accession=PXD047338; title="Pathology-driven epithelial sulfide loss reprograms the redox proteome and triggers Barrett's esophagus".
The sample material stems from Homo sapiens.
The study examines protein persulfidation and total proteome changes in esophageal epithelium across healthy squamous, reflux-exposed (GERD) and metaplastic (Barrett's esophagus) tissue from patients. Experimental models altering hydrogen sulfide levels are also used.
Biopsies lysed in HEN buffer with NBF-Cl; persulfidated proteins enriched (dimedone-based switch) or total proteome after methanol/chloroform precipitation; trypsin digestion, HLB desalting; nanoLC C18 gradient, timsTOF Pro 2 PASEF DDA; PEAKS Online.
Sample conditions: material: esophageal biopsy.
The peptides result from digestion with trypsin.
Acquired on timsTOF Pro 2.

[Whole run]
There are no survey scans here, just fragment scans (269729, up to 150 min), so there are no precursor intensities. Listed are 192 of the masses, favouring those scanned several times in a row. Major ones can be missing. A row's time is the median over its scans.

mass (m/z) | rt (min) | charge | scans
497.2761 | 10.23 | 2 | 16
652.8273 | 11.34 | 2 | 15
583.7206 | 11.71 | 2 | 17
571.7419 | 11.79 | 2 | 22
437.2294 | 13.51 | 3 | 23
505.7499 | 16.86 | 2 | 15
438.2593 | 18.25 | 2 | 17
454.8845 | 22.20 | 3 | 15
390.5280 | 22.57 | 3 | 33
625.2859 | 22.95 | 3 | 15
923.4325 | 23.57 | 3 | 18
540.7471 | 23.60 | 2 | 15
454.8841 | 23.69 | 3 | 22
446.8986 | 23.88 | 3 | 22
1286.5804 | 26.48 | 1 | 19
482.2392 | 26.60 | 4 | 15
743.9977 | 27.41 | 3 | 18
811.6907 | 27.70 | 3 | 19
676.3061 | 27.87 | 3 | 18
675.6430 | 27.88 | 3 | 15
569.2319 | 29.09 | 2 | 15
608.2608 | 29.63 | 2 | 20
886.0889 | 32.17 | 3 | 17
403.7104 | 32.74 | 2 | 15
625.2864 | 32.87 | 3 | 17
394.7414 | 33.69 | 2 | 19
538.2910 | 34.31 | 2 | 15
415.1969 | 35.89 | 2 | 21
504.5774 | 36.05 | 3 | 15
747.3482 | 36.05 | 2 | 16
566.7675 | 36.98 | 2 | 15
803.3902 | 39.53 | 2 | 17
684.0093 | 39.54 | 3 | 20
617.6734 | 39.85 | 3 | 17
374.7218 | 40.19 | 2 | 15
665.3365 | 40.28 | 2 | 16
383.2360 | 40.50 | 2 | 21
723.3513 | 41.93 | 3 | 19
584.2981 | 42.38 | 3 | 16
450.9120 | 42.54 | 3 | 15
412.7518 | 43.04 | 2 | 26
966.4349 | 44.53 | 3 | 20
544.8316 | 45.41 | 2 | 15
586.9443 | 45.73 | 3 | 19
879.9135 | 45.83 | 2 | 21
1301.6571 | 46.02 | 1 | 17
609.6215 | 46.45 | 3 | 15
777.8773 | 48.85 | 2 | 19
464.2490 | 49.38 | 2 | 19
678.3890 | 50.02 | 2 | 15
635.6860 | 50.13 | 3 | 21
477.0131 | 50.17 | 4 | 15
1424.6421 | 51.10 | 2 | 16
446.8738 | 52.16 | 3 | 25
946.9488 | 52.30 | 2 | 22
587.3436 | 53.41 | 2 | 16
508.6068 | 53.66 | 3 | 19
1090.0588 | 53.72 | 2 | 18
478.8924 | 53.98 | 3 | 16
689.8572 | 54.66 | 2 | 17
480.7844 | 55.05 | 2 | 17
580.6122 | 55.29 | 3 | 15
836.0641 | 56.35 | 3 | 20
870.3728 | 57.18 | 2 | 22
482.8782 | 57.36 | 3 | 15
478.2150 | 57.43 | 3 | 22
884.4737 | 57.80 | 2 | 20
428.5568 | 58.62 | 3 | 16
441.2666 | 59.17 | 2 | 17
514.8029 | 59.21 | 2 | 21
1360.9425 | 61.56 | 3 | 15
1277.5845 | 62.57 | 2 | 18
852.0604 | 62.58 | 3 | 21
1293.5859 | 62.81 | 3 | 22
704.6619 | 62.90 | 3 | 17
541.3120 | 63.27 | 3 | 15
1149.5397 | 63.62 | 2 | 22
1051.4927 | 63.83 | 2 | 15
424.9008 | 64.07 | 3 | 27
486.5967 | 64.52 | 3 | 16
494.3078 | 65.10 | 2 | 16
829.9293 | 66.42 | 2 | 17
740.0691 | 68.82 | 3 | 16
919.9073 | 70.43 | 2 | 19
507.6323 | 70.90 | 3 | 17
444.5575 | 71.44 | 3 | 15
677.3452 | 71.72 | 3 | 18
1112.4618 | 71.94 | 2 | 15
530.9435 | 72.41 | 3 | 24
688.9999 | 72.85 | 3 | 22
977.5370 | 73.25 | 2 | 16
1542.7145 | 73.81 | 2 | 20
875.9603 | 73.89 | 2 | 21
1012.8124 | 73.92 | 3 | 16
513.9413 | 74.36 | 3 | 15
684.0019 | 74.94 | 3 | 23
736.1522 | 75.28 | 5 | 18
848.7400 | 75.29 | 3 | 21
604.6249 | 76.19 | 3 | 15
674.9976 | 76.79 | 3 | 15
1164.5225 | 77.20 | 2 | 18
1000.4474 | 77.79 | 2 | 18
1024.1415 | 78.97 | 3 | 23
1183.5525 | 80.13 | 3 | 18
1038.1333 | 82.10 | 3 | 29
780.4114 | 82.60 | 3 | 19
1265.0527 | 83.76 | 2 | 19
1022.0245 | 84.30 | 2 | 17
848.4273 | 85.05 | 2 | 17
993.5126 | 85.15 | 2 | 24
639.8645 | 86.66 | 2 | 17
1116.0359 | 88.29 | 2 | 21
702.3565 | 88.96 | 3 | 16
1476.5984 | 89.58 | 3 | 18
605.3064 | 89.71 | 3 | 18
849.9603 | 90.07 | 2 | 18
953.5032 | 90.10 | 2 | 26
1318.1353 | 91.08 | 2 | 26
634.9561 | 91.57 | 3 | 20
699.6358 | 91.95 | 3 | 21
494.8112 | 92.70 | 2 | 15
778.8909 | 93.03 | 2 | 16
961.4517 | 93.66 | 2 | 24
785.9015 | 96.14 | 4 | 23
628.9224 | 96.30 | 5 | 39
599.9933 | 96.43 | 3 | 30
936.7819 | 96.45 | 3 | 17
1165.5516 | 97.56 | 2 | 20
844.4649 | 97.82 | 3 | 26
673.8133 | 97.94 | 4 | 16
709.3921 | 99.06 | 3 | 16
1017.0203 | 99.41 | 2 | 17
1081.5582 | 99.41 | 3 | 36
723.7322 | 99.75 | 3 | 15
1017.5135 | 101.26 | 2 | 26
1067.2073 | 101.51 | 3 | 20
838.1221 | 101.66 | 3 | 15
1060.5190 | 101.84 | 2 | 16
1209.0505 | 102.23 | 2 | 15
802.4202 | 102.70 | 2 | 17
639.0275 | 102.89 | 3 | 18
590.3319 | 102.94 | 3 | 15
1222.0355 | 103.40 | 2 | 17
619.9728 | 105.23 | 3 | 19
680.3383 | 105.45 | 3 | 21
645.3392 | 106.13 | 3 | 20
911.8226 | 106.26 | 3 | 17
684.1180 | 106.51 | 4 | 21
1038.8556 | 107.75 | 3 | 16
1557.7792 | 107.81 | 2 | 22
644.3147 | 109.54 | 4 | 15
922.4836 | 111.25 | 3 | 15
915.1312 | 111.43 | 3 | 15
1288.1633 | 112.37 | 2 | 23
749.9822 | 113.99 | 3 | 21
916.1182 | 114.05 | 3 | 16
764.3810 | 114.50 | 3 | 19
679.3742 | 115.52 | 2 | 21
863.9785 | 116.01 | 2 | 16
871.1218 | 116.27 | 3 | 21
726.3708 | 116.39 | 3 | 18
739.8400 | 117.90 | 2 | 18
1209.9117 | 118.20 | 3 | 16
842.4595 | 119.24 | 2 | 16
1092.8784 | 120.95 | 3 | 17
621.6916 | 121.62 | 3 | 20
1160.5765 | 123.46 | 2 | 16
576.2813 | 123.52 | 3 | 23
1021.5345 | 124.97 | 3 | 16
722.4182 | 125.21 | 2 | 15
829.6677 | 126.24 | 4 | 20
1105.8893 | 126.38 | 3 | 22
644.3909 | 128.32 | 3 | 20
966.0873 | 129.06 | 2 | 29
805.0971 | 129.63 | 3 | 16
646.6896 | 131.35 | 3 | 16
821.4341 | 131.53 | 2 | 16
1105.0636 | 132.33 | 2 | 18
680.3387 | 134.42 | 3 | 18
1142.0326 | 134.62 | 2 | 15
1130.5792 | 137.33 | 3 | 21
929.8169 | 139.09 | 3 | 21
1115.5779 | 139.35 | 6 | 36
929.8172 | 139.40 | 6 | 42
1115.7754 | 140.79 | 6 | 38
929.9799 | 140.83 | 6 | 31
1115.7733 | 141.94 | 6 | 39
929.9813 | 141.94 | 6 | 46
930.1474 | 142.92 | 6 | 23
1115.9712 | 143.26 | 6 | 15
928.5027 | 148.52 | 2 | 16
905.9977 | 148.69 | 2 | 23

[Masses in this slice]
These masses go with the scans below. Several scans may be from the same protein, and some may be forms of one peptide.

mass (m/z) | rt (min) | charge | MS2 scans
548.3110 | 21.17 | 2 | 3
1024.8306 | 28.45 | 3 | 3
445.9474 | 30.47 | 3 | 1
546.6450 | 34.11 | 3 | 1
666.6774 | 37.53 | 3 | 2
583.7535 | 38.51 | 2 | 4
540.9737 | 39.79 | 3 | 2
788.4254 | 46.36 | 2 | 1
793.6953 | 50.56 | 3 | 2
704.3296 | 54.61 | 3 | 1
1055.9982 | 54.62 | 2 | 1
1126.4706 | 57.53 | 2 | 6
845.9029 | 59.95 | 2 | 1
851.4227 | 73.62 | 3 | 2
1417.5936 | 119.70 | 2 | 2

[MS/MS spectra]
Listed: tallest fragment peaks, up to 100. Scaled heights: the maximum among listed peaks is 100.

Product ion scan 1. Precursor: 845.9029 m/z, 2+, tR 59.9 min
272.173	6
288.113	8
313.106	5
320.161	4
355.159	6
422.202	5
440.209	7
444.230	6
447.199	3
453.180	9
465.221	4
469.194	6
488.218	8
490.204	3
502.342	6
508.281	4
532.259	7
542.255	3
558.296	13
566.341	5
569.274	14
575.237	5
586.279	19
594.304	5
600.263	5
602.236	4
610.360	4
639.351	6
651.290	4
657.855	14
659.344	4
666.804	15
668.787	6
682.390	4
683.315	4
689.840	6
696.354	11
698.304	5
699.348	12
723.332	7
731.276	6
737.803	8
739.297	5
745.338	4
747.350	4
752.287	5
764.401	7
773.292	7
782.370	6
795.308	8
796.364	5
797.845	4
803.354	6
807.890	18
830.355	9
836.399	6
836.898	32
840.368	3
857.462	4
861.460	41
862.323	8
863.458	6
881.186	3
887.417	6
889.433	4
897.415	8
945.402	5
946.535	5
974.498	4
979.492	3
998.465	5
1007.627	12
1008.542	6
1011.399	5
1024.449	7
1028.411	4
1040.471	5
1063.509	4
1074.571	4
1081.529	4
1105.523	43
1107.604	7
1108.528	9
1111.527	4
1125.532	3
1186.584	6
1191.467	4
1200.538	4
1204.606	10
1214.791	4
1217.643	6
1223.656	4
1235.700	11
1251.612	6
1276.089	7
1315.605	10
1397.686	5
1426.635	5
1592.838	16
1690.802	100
Matches:
#1 TEGAQVDEPVVIT(+79.97)PR (0.95)
From: Beta/gamma crystallin domain-containing protein 1 (CRYBG1, Q9Y4K1)
What each peak is: [(272.173, "y2"), (288.113, "b3"), (453.180, "y3"), (469.194, "b5-H2O"), (586.279, "b6"), (764.401, "y6"), (830.355, "b8"), (836.898, "prec-H2O(2+)"), (861.460, "y7"), (1105.523, "y9"), (1108.528, "b11-NH3"), (1125.532, "b11"), (1186.584, "y10-H2O"), (1204.606, "y10"), (1315.605, "y11-NH3"), (1690.802, "prec")]

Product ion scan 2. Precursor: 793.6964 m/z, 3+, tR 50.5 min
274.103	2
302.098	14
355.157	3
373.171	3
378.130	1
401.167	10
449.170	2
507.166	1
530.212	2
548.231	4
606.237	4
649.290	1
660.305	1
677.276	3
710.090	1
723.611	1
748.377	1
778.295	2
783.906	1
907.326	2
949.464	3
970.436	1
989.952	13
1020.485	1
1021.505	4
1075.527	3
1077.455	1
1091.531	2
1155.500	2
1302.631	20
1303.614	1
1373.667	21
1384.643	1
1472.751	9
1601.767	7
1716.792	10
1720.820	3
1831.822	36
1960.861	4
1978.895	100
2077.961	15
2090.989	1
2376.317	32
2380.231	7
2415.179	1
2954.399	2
Matches:
#1 DDAVFDDEVAPNAASDNASAEKK (0.99)
From: Beta/gamma crystallin domain-containing protein 1 (CRYBG1, Q9Y4K1)
What each peak is: [(274.103, "a3"), (302.098, "b3"), (373.171, "a4"), (378.130, "int FDD"), (401.167, "b4"), (548.231, "b5"), (778.295, "b7"), (907.326, "b8"), (949.464, "y9"), (989.952, "y19(2+)"), (1020.485, "y10"), (1077.455, "b10"), (1091.531, "y11"), (1302.631, "y13"), (1373.667, "y14"), (1472.751, "y15"), (1601.767, "y16"), (1716.792, "y17"), (1831.822, "y18"), (1960.861, "y19-H2O"), (1978.895, "y19"), (2077.961, "y20")]

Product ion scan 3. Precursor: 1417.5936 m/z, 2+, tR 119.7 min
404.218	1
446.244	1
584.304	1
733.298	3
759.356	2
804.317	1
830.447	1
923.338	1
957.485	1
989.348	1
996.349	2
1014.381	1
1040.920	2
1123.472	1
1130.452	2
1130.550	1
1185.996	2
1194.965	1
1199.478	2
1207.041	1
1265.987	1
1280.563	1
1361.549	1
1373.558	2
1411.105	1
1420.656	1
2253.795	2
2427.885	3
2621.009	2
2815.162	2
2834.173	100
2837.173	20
Matches:
#1 LTYAYFAGGDAGDAFDGFDFGDDPSDK (0.60)
From: Fibrinogen gamma chain (FGG, P02679), if the peptide is right
What each peak is: [(733.298, "y7"), (759.356, "b6"), (1199.478, "y11"), (2834.173, "prec")]

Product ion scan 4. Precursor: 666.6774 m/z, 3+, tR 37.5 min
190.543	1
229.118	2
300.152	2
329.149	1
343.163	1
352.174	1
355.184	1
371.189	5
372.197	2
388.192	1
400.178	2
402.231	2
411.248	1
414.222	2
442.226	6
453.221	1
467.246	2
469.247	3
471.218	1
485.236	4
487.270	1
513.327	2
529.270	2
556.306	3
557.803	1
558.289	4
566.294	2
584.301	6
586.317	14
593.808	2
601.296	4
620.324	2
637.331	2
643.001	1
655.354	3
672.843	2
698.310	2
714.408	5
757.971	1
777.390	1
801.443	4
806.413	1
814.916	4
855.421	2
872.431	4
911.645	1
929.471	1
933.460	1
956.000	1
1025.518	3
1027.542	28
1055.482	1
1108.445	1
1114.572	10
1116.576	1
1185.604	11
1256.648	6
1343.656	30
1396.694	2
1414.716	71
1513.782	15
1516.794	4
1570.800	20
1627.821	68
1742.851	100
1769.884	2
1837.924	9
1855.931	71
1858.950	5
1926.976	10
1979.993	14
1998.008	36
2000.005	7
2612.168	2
Matches:
#1 AALDGGVASAASPESKPSPGTK (0.99)
From: Beta/gamma crystallin domain-containing protein 1 (CRYBG1, Q9Y4K1)
What each peak is: [(229.118, "int LD"), (300.152, "int ALD"), (371.189, "b4"), (402.231, "y4"), (442.226, "int PESK"), (485.236, "b6"), (556.306, "a7"), (566.294, "b7-H2O"), (584.301, "b7"), (586.317, "y6"), (620.324, "y13-NH3(2+)"), (637.331, "b8-H2O"), (714.408, "y7"), (777.390, "y17-NH3(2+)"), (801.443, "y8"), (1027.542, "y10"), (1114.572, "y11"), (1185.604, "y12"), (1256.648, "y13"), (1343.656, "y14"), (1396.694, "y15-H2O"), (1414.716, "y15"), (1513.782, "y16"), (1570.800, "y17"), (1627.821, "y18"), (1742.851, "y19"), (1837.924, "y20-H2O"), (1855.931, "y20"), (1926.976, "y21"), (1998.008, "prec")]

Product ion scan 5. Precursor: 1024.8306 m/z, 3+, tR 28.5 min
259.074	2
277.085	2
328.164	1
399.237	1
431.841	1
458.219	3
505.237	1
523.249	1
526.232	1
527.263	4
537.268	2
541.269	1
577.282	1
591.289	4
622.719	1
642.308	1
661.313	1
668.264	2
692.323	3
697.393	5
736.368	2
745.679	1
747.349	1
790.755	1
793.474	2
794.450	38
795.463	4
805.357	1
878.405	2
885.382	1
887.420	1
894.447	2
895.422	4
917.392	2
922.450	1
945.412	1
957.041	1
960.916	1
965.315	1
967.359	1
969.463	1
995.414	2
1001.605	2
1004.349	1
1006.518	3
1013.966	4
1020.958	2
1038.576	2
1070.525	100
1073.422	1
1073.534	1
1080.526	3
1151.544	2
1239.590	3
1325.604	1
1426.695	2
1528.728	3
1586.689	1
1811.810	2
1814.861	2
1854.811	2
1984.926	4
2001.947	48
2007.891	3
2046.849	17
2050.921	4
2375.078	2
Matches: unknown

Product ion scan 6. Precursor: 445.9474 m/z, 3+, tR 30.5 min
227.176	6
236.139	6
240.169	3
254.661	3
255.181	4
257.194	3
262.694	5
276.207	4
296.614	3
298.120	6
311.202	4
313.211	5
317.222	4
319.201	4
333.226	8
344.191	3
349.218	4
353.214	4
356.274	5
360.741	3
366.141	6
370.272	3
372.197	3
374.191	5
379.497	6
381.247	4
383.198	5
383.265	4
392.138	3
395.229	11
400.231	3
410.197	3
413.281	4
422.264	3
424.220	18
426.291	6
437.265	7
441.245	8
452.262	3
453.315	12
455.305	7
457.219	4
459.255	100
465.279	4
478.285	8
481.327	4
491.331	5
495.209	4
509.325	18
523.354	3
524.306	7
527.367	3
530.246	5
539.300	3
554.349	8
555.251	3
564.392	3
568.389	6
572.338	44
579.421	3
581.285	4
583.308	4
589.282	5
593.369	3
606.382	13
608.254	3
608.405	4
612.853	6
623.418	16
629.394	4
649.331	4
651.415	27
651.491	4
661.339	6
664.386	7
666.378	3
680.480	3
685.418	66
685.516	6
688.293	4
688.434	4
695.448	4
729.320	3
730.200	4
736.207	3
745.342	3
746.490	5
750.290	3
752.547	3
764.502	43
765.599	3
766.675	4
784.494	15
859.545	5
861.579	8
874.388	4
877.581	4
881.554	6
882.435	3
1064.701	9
Matches:
#1 KKPTPVLLPQSK (0.99)
From: Translocation protein SEC63 homolog (SEC63, Q9UGP8)
What each peak is: [(227.176, "int LL"), (240.169, "b2-NH3"), (257.194, "b2"), (344.191, "y3-H2O"), (395.229, "int PTPV"), (441.245, "y4-H2O"), (455.305, "b4"), (459.255, "y4"), (572.338, "y5"), (623.418, "a6"), (651.415, "b6"), (685.418, "y6"), (746.490, "b7-H2O"), (764.502, "b7"), (784.494, "y7"), (877.581, "b8"), (881.554, "y8")]

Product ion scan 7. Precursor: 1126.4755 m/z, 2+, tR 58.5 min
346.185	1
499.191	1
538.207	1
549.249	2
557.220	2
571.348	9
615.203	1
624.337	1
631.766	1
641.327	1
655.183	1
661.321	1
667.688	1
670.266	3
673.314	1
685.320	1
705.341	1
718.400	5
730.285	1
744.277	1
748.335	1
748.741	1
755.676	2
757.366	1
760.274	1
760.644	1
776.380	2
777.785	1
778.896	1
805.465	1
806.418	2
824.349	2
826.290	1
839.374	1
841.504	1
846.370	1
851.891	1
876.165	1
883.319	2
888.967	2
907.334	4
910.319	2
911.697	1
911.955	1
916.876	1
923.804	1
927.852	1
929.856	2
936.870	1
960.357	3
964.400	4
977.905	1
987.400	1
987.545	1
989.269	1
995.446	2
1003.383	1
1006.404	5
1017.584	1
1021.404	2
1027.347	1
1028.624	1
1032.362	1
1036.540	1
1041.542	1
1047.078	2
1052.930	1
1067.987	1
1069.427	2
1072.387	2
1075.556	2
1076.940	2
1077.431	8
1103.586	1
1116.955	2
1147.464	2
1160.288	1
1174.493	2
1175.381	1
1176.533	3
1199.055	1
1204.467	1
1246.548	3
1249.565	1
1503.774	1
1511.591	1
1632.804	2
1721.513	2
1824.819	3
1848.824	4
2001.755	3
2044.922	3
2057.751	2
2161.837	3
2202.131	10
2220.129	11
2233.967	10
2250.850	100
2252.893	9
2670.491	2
Matches: no reliable match

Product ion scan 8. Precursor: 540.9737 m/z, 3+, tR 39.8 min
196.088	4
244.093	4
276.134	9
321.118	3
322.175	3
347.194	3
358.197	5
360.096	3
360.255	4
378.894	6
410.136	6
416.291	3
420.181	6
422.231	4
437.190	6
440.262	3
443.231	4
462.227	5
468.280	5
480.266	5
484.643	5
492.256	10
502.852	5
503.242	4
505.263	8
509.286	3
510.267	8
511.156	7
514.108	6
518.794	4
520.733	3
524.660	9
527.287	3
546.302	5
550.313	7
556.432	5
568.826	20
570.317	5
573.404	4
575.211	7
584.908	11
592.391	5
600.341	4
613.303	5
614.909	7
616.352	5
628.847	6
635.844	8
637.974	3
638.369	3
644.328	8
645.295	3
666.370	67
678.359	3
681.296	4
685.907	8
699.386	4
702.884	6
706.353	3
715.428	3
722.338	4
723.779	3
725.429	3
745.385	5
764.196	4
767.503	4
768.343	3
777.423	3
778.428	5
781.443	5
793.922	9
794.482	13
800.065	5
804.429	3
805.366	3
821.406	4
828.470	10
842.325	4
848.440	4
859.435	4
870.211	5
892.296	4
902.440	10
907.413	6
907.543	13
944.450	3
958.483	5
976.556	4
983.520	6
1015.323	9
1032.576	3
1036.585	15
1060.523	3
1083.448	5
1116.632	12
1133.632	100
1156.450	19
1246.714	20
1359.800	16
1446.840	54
Matches:
#1 SSSLLPEIKPEHKR (0.99)
From: Beta/gamma crystallin domain-containing protein 1 (CRYBG1, Q9Y4K1)
What each peak is: [(244.093, "b3-H2O"), (440.262, "y3"), (468.280, "int PEIK"), (492.256, "int KPEH"), (518.794, "y8(2+)"), (666.370, "y5"), (777.423, "y6-NH3"), (907.543, "y7"), (1036.585, "y8"), (1133.632, "y9"), (1246.714, "y10"), (1359.800, "y11"), (1446.840, "y12")]

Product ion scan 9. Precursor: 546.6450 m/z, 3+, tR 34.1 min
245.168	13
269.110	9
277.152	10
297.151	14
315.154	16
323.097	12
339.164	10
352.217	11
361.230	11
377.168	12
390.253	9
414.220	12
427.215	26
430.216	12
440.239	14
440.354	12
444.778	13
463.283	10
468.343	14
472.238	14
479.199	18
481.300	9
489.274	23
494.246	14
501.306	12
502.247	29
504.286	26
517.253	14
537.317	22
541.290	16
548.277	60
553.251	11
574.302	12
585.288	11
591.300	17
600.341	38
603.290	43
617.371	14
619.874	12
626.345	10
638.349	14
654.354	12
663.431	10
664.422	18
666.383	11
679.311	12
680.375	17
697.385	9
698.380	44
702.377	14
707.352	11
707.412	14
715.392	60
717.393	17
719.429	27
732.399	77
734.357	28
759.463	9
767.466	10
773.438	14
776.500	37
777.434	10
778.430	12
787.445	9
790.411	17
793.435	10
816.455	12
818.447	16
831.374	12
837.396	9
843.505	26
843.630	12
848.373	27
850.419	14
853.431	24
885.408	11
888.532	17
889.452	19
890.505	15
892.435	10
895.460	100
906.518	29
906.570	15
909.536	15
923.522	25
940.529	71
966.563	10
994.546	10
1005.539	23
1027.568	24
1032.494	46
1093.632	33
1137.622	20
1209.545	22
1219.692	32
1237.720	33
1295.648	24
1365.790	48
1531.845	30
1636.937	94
Matches:
#1 SNAKPLSPKDVVASPK (0.90)
From: Beta/gamma crystallin domain-containing protein 1 (CRYBG1, Q9Y4K1)
What each peak is: [(501.306, "y5"), (638.349, "int PLSPKD"), (654.354, "b13(2+)"), (680.375, "b7-H2O"), (697.385, "y7-H2O"), (698.380, "b7"), (715.392, "y7"), (777.434, "b8-H2O"), (843.505, "y8"), (906.518, "b9-NH3"), (923.522, "b9"), (940.529, "y9"), (1027.568, "y10"), (1137.622, "b11"), (1219.692, "b12-NH3"), (1237.720, "y12"), (1365.790, "y13")]

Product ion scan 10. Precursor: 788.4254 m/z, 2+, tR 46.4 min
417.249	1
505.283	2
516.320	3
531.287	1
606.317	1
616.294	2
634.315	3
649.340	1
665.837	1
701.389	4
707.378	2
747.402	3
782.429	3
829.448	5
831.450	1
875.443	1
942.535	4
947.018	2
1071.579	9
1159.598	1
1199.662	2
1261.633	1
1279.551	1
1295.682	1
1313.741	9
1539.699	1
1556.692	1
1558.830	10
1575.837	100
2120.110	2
Matches:
#1 YVNKEIQNAVNGVK (0.99)
From: Clusterin (CLU, P10909)
What each peak is: [(417.249, "y4"), (505.283, "b4"), (516.320, "y5"), (634.315, "b5"), (665.837, "b12(2+)"), (701.389, "y7"), (747.402, "b6"), (829.448, "y8"), (942.535, "y9"), (1071.579, "y10"), (1159.598, "b10"), (1199.662, "y11"), (1295.682, "y12-H2O"), (1313.741, "y12"), (1575.837, "prec")]

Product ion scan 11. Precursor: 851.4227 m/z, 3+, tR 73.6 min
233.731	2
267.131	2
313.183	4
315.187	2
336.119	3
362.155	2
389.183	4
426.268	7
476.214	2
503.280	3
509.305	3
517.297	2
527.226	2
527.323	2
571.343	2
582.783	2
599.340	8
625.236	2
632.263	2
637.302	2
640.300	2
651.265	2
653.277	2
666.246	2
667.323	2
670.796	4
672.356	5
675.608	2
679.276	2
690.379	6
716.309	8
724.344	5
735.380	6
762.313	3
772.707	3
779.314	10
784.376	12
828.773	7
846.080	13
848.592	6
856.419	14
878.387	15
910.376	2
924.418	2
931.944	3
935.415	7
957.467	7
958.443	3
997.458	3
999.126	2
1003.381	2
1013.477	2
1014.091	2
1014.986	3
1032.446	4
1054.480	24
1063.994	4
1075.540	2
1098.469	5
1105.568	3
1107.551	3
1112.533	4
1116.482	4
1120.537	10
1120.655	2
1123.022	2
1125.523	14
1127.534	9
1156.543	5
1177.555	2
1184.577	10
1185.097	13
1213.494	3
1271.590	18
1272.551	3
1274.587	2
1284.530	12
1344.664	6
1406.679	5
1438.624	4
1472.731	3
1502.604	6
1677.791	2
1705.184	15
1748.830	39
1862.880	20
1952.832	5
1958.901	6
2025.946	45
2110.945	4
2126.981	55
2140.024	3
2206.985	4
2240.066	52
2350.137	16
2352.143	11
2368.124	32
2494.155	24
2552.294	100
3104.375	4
Matches:
#1 AIQLTYNPDESSKP(+15.99)NM(+15.99)IDAATLK (0.30)
From: Fibrinogen gamma chain (FGG, P02679), if the peptide is right
What each peak is: [(313.183, "b3"), (426.268, "b4"), (476.214, "int TYNP"), (509.305, "b5-H2O"), (527.323, "b5"), (690.379, "b6"), (724.344, "b13(2+)"), (931.944, "y17(2+)"), (1013.477, "y18(2+)"), (1063.994, "y19(2+)"), (1105.568, "y10"), (1120.537, "y20(2+)"), (1127.534, "b10-H2O"), (1184.577, "y21(2+)"), (1748.830, "y16"), (1862.880, "y17"), (2025.946, "y18"), (2126.981, "y19"), (2240.066, "y20"), (2350.137, "y21-H2O"), (2368.124, "y21")]

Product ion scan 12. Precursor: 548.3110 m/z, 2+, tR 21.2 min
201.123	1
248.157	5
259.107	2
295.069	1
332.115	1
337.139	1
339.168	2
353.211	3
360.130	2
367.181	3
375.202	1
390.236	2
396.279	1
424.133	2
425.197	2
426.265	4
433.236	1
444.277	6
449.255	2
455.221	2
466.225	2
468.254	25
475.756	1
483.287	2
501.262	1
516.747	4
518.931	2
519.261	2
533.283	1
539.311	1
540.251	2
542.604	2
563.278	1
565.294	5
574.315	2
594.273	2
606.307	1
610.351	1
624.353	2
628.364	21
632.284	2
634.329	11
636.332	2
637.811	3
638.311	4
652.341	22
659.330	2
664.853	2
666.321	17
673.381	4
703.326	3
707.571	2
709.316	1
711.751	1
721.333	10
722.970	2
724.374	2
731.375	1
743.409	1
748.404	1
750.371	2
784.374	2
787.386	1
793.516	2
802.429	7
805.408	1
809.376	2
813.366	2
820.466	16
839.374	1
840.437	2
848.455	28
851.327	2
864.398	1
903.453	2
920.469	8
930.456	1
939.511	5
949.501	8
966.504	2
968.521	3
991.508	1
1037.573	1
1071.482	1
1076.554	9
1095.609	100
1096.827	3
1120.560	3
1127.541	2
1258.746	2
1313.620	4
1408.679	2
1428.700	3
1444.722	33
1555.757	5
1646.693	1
Matches:
#1 RVPDPSPVTK (0.99)
From: Beta/gamma crystallin domain-containing protein 1 (CRYBG1, Q9Y4K1)
What each peak is: [(248.157, "y2"), (375.202, "b7(2+)"), (426.265, "y4-H2O"), (444.277, "y4"), (468.254, "b4"), (539.311, "prec-H2O(2+)"), (565.294, "b5"), (610.351, "y6-H2O"), (628.364, "y6"), (634.329, "b6-H2O"), (652.341, "b6"), (731.375, "b7-H2O"), (820.466, "a8"), (840.437, "y8"), (848.455, "b8"), (939.511, "y9"), (949.501, "b9"), (1095.609, "prec")]
Another precursor seems to contribute: M(+15.99)M(+15.99)EVAAADVK/2 at m/z 548.75, with y6 574.315, y7 673.381, y8 802.429, b8 851.327

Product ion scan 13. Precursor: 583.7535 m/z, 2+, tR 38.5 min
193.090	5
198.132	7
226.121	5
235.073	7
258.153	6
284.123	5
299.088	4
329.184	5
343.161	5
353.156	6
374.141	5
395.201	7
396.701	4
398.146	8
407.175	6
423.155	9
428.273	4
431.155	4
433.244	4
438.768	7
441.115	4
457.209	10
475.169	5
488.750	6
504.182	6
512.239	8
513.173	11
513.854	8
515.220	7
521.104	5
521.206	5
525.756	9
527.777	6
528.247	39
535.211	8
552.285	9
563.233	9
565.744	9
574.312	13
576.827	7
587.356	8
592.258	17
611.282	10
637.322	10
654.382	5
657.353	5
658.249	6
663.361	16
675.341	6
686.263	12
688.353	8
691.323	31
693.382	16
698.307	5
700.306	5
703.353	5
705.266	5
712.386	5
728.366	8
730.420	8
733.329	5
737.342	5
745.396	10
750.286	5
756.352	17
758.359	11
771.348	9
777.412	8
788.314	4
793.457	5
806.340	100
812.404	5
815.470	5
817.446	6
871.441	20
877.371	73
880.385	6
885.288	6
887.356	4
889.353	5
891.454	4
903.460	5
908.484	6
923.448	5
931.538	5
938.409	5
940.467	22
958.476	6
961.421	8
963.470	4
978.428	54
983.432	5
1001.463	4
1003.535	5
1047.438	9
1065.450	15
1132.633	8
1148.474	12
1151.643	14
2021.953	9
Matches:
#1 TSTADYAM(+31.99)FK (0.85)
From: Fibrinogen gamma chain (FGG, P02679)
What each peak is: [(343.161, "b4-H2O"), (457.209, "y3"), (528.247, "y4"), (788.314, "y6-H2O"), (806.340, "y6"), (877.371, "y7"), (978.428, "y8"), (1047.438, "y9-H2O"), (1065.450, "y9")]

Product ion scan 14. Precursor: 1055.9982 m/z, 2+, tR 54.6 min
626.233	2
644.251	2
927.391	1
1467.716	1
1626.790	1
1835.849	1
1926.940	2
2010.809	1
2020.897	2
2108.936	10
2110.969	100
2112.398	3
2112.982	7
Matches:
#1 SPGEDASPGAGHEQEAFLGVR (0.60)
From: Beta/gamma crystallin domain-containing protein 1 (CRYBG1, Q9Y4K1), if the peptide is right
What each peak is: [(626.233, "b7-H2O"), (644.251, "b7"), (1467.716, "y14"), (2110.969, "prec")]

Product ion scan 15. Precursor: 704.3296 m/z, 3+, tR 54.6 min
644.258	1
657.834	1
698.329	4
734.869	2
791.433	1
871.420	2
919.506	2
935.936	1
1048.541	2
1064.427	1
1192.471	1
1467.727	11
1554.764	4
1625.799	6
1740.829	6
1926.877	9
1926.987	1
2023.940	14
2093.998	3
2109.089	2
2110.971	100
Matches:
#1 SPGEDASPGAGHEQEAFLGVR (0.90)
From: Beta/gamma crystallin domain-containing protein 1 (CRYBG1, Q9Y4K1)
What each peak is: [(644.258, "b7"), (698.329, "prec-H2O(3+)"), (791.433, "y7"), (919.506, "y8"), (1048.541, "y9"), (1192.471, "b13"), (1467.727, "y14"), (1554.764, "y15"), (1625.799, "y16"), (1740.829, "y17"), (1926.877, "y19"), (2023.940, "y20"), (2110.971, "prec")]

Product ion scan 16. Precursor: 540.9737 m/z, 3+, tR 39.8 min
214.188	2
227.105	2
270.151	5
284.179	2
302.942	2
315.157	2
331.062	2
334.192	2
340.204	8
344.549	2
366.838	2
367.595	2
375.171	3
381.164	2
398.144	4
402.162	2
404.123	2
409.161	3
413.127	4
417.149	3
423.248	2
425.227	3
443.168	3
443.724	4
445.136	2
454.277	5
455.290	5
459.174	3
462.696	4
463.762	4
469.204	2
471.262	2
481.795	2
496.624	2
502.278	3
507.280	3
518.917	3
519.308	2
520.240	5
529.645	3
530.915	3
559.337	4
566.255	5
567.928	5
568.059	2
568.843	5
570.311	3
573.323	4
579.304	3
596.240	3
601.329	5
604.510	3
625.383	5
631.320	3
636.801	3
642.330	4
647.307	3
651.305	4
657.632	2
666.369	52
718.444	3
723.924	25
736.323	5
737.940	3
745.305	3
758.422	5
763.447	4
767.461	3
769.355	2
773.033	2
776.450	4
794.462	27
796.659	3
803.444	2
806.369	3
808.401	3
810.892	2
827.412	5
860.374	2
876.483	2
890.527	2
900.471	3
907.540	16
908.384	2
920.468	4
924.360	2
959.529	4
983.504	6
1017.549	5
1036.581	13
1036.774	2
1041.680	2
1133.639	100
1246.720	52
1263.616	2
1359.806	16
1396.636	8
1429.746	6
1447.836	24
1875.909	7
The same precursor as scan 8 and at about the same time. Recurring here: scan 8's y5, y7, y8, y9, y10 and y11.
Matches:
#1 SSSLLPEIKPEHKR (0.99)
From: Beta/gamma crystallin domain-containing protein 1 (CRYBG1, Q9Y4K1)
What each peak is: [(423.248, "y3-NH3"), (454.277, "y7(2+)"), (666.369, "y5"), (723.924, "y12(2+)"), (758.422, "y13-H2O(2+)"), (776.450, "y6-H2O"), (794.462, "y6"), (890.527, "y7-NH3"), (907.540, "y7"), (1036.581, "y8"), (1133.639, "y9"), (1246.720, "y10"), (1359.806, "y11"), (1429.746, "b13-NH3")]

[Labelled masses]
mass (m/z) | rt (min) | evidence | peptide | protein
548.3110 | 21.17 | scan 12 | RVPDPSPVTK | CRYBG1
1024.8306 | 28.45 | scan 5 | not assigned | -
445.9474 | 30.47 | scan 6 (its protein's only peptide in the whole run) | KKPTPVLLPQSK | SEC63 (rests on one peptide)
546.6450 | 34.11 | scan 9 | SNAKPLSPKDVVASPK | CRYBG1
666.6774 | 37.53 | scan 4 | AALDGGVASAASPESKPSPGTK | CRYBG1
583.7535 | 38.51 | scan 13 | TSTADYAM(+31.99)FK | FGG
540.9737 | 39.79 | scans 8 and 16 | SSSLLPEIKPEHKR | CRYBG1
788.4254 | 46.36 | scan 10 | YVNKEIQNAVNGVK | CLU
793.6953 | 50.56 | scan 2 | DDAVFDDEVAPNAASDNASAEKK | CRYBG1
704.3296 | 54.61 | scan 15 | SPGEDASPGAGHEQEAFLGVR | CRYBG1
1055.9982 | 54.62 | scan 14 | SPGEDASPGAGHEQEAFLGVR (uncertain) | CRYBG1, if the peptide is right
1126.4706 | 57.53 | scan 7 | not assigned | -
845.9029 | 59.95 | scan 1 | TEGAQVDEPVVIT(+79.97)PR | CRYBG1
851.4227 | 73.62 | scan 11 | AIQLTYNPDESSKP(+15.99)NM(+15.99)IDAATLK (only a guess) | FGG, if the peptide is right
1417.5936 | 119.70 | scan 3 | LTYAYFAGGDAGDAFDGFDFGDDPSDK (uncertain) | FGG, if the peptide is right

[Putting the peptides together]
- Scans 1, 2, 4, 8, 9, 12, 15 and 16: 7 peptides of Beta/gamma crystallin domain-containing protein 1 (CRYBG1, Q9Y4K1). These scans cover residues 144-159, 274-294, 385-399, 444-466, 472-493, 544-553 and 575-588 of its 2131 residues. Scan 14 may belong here too.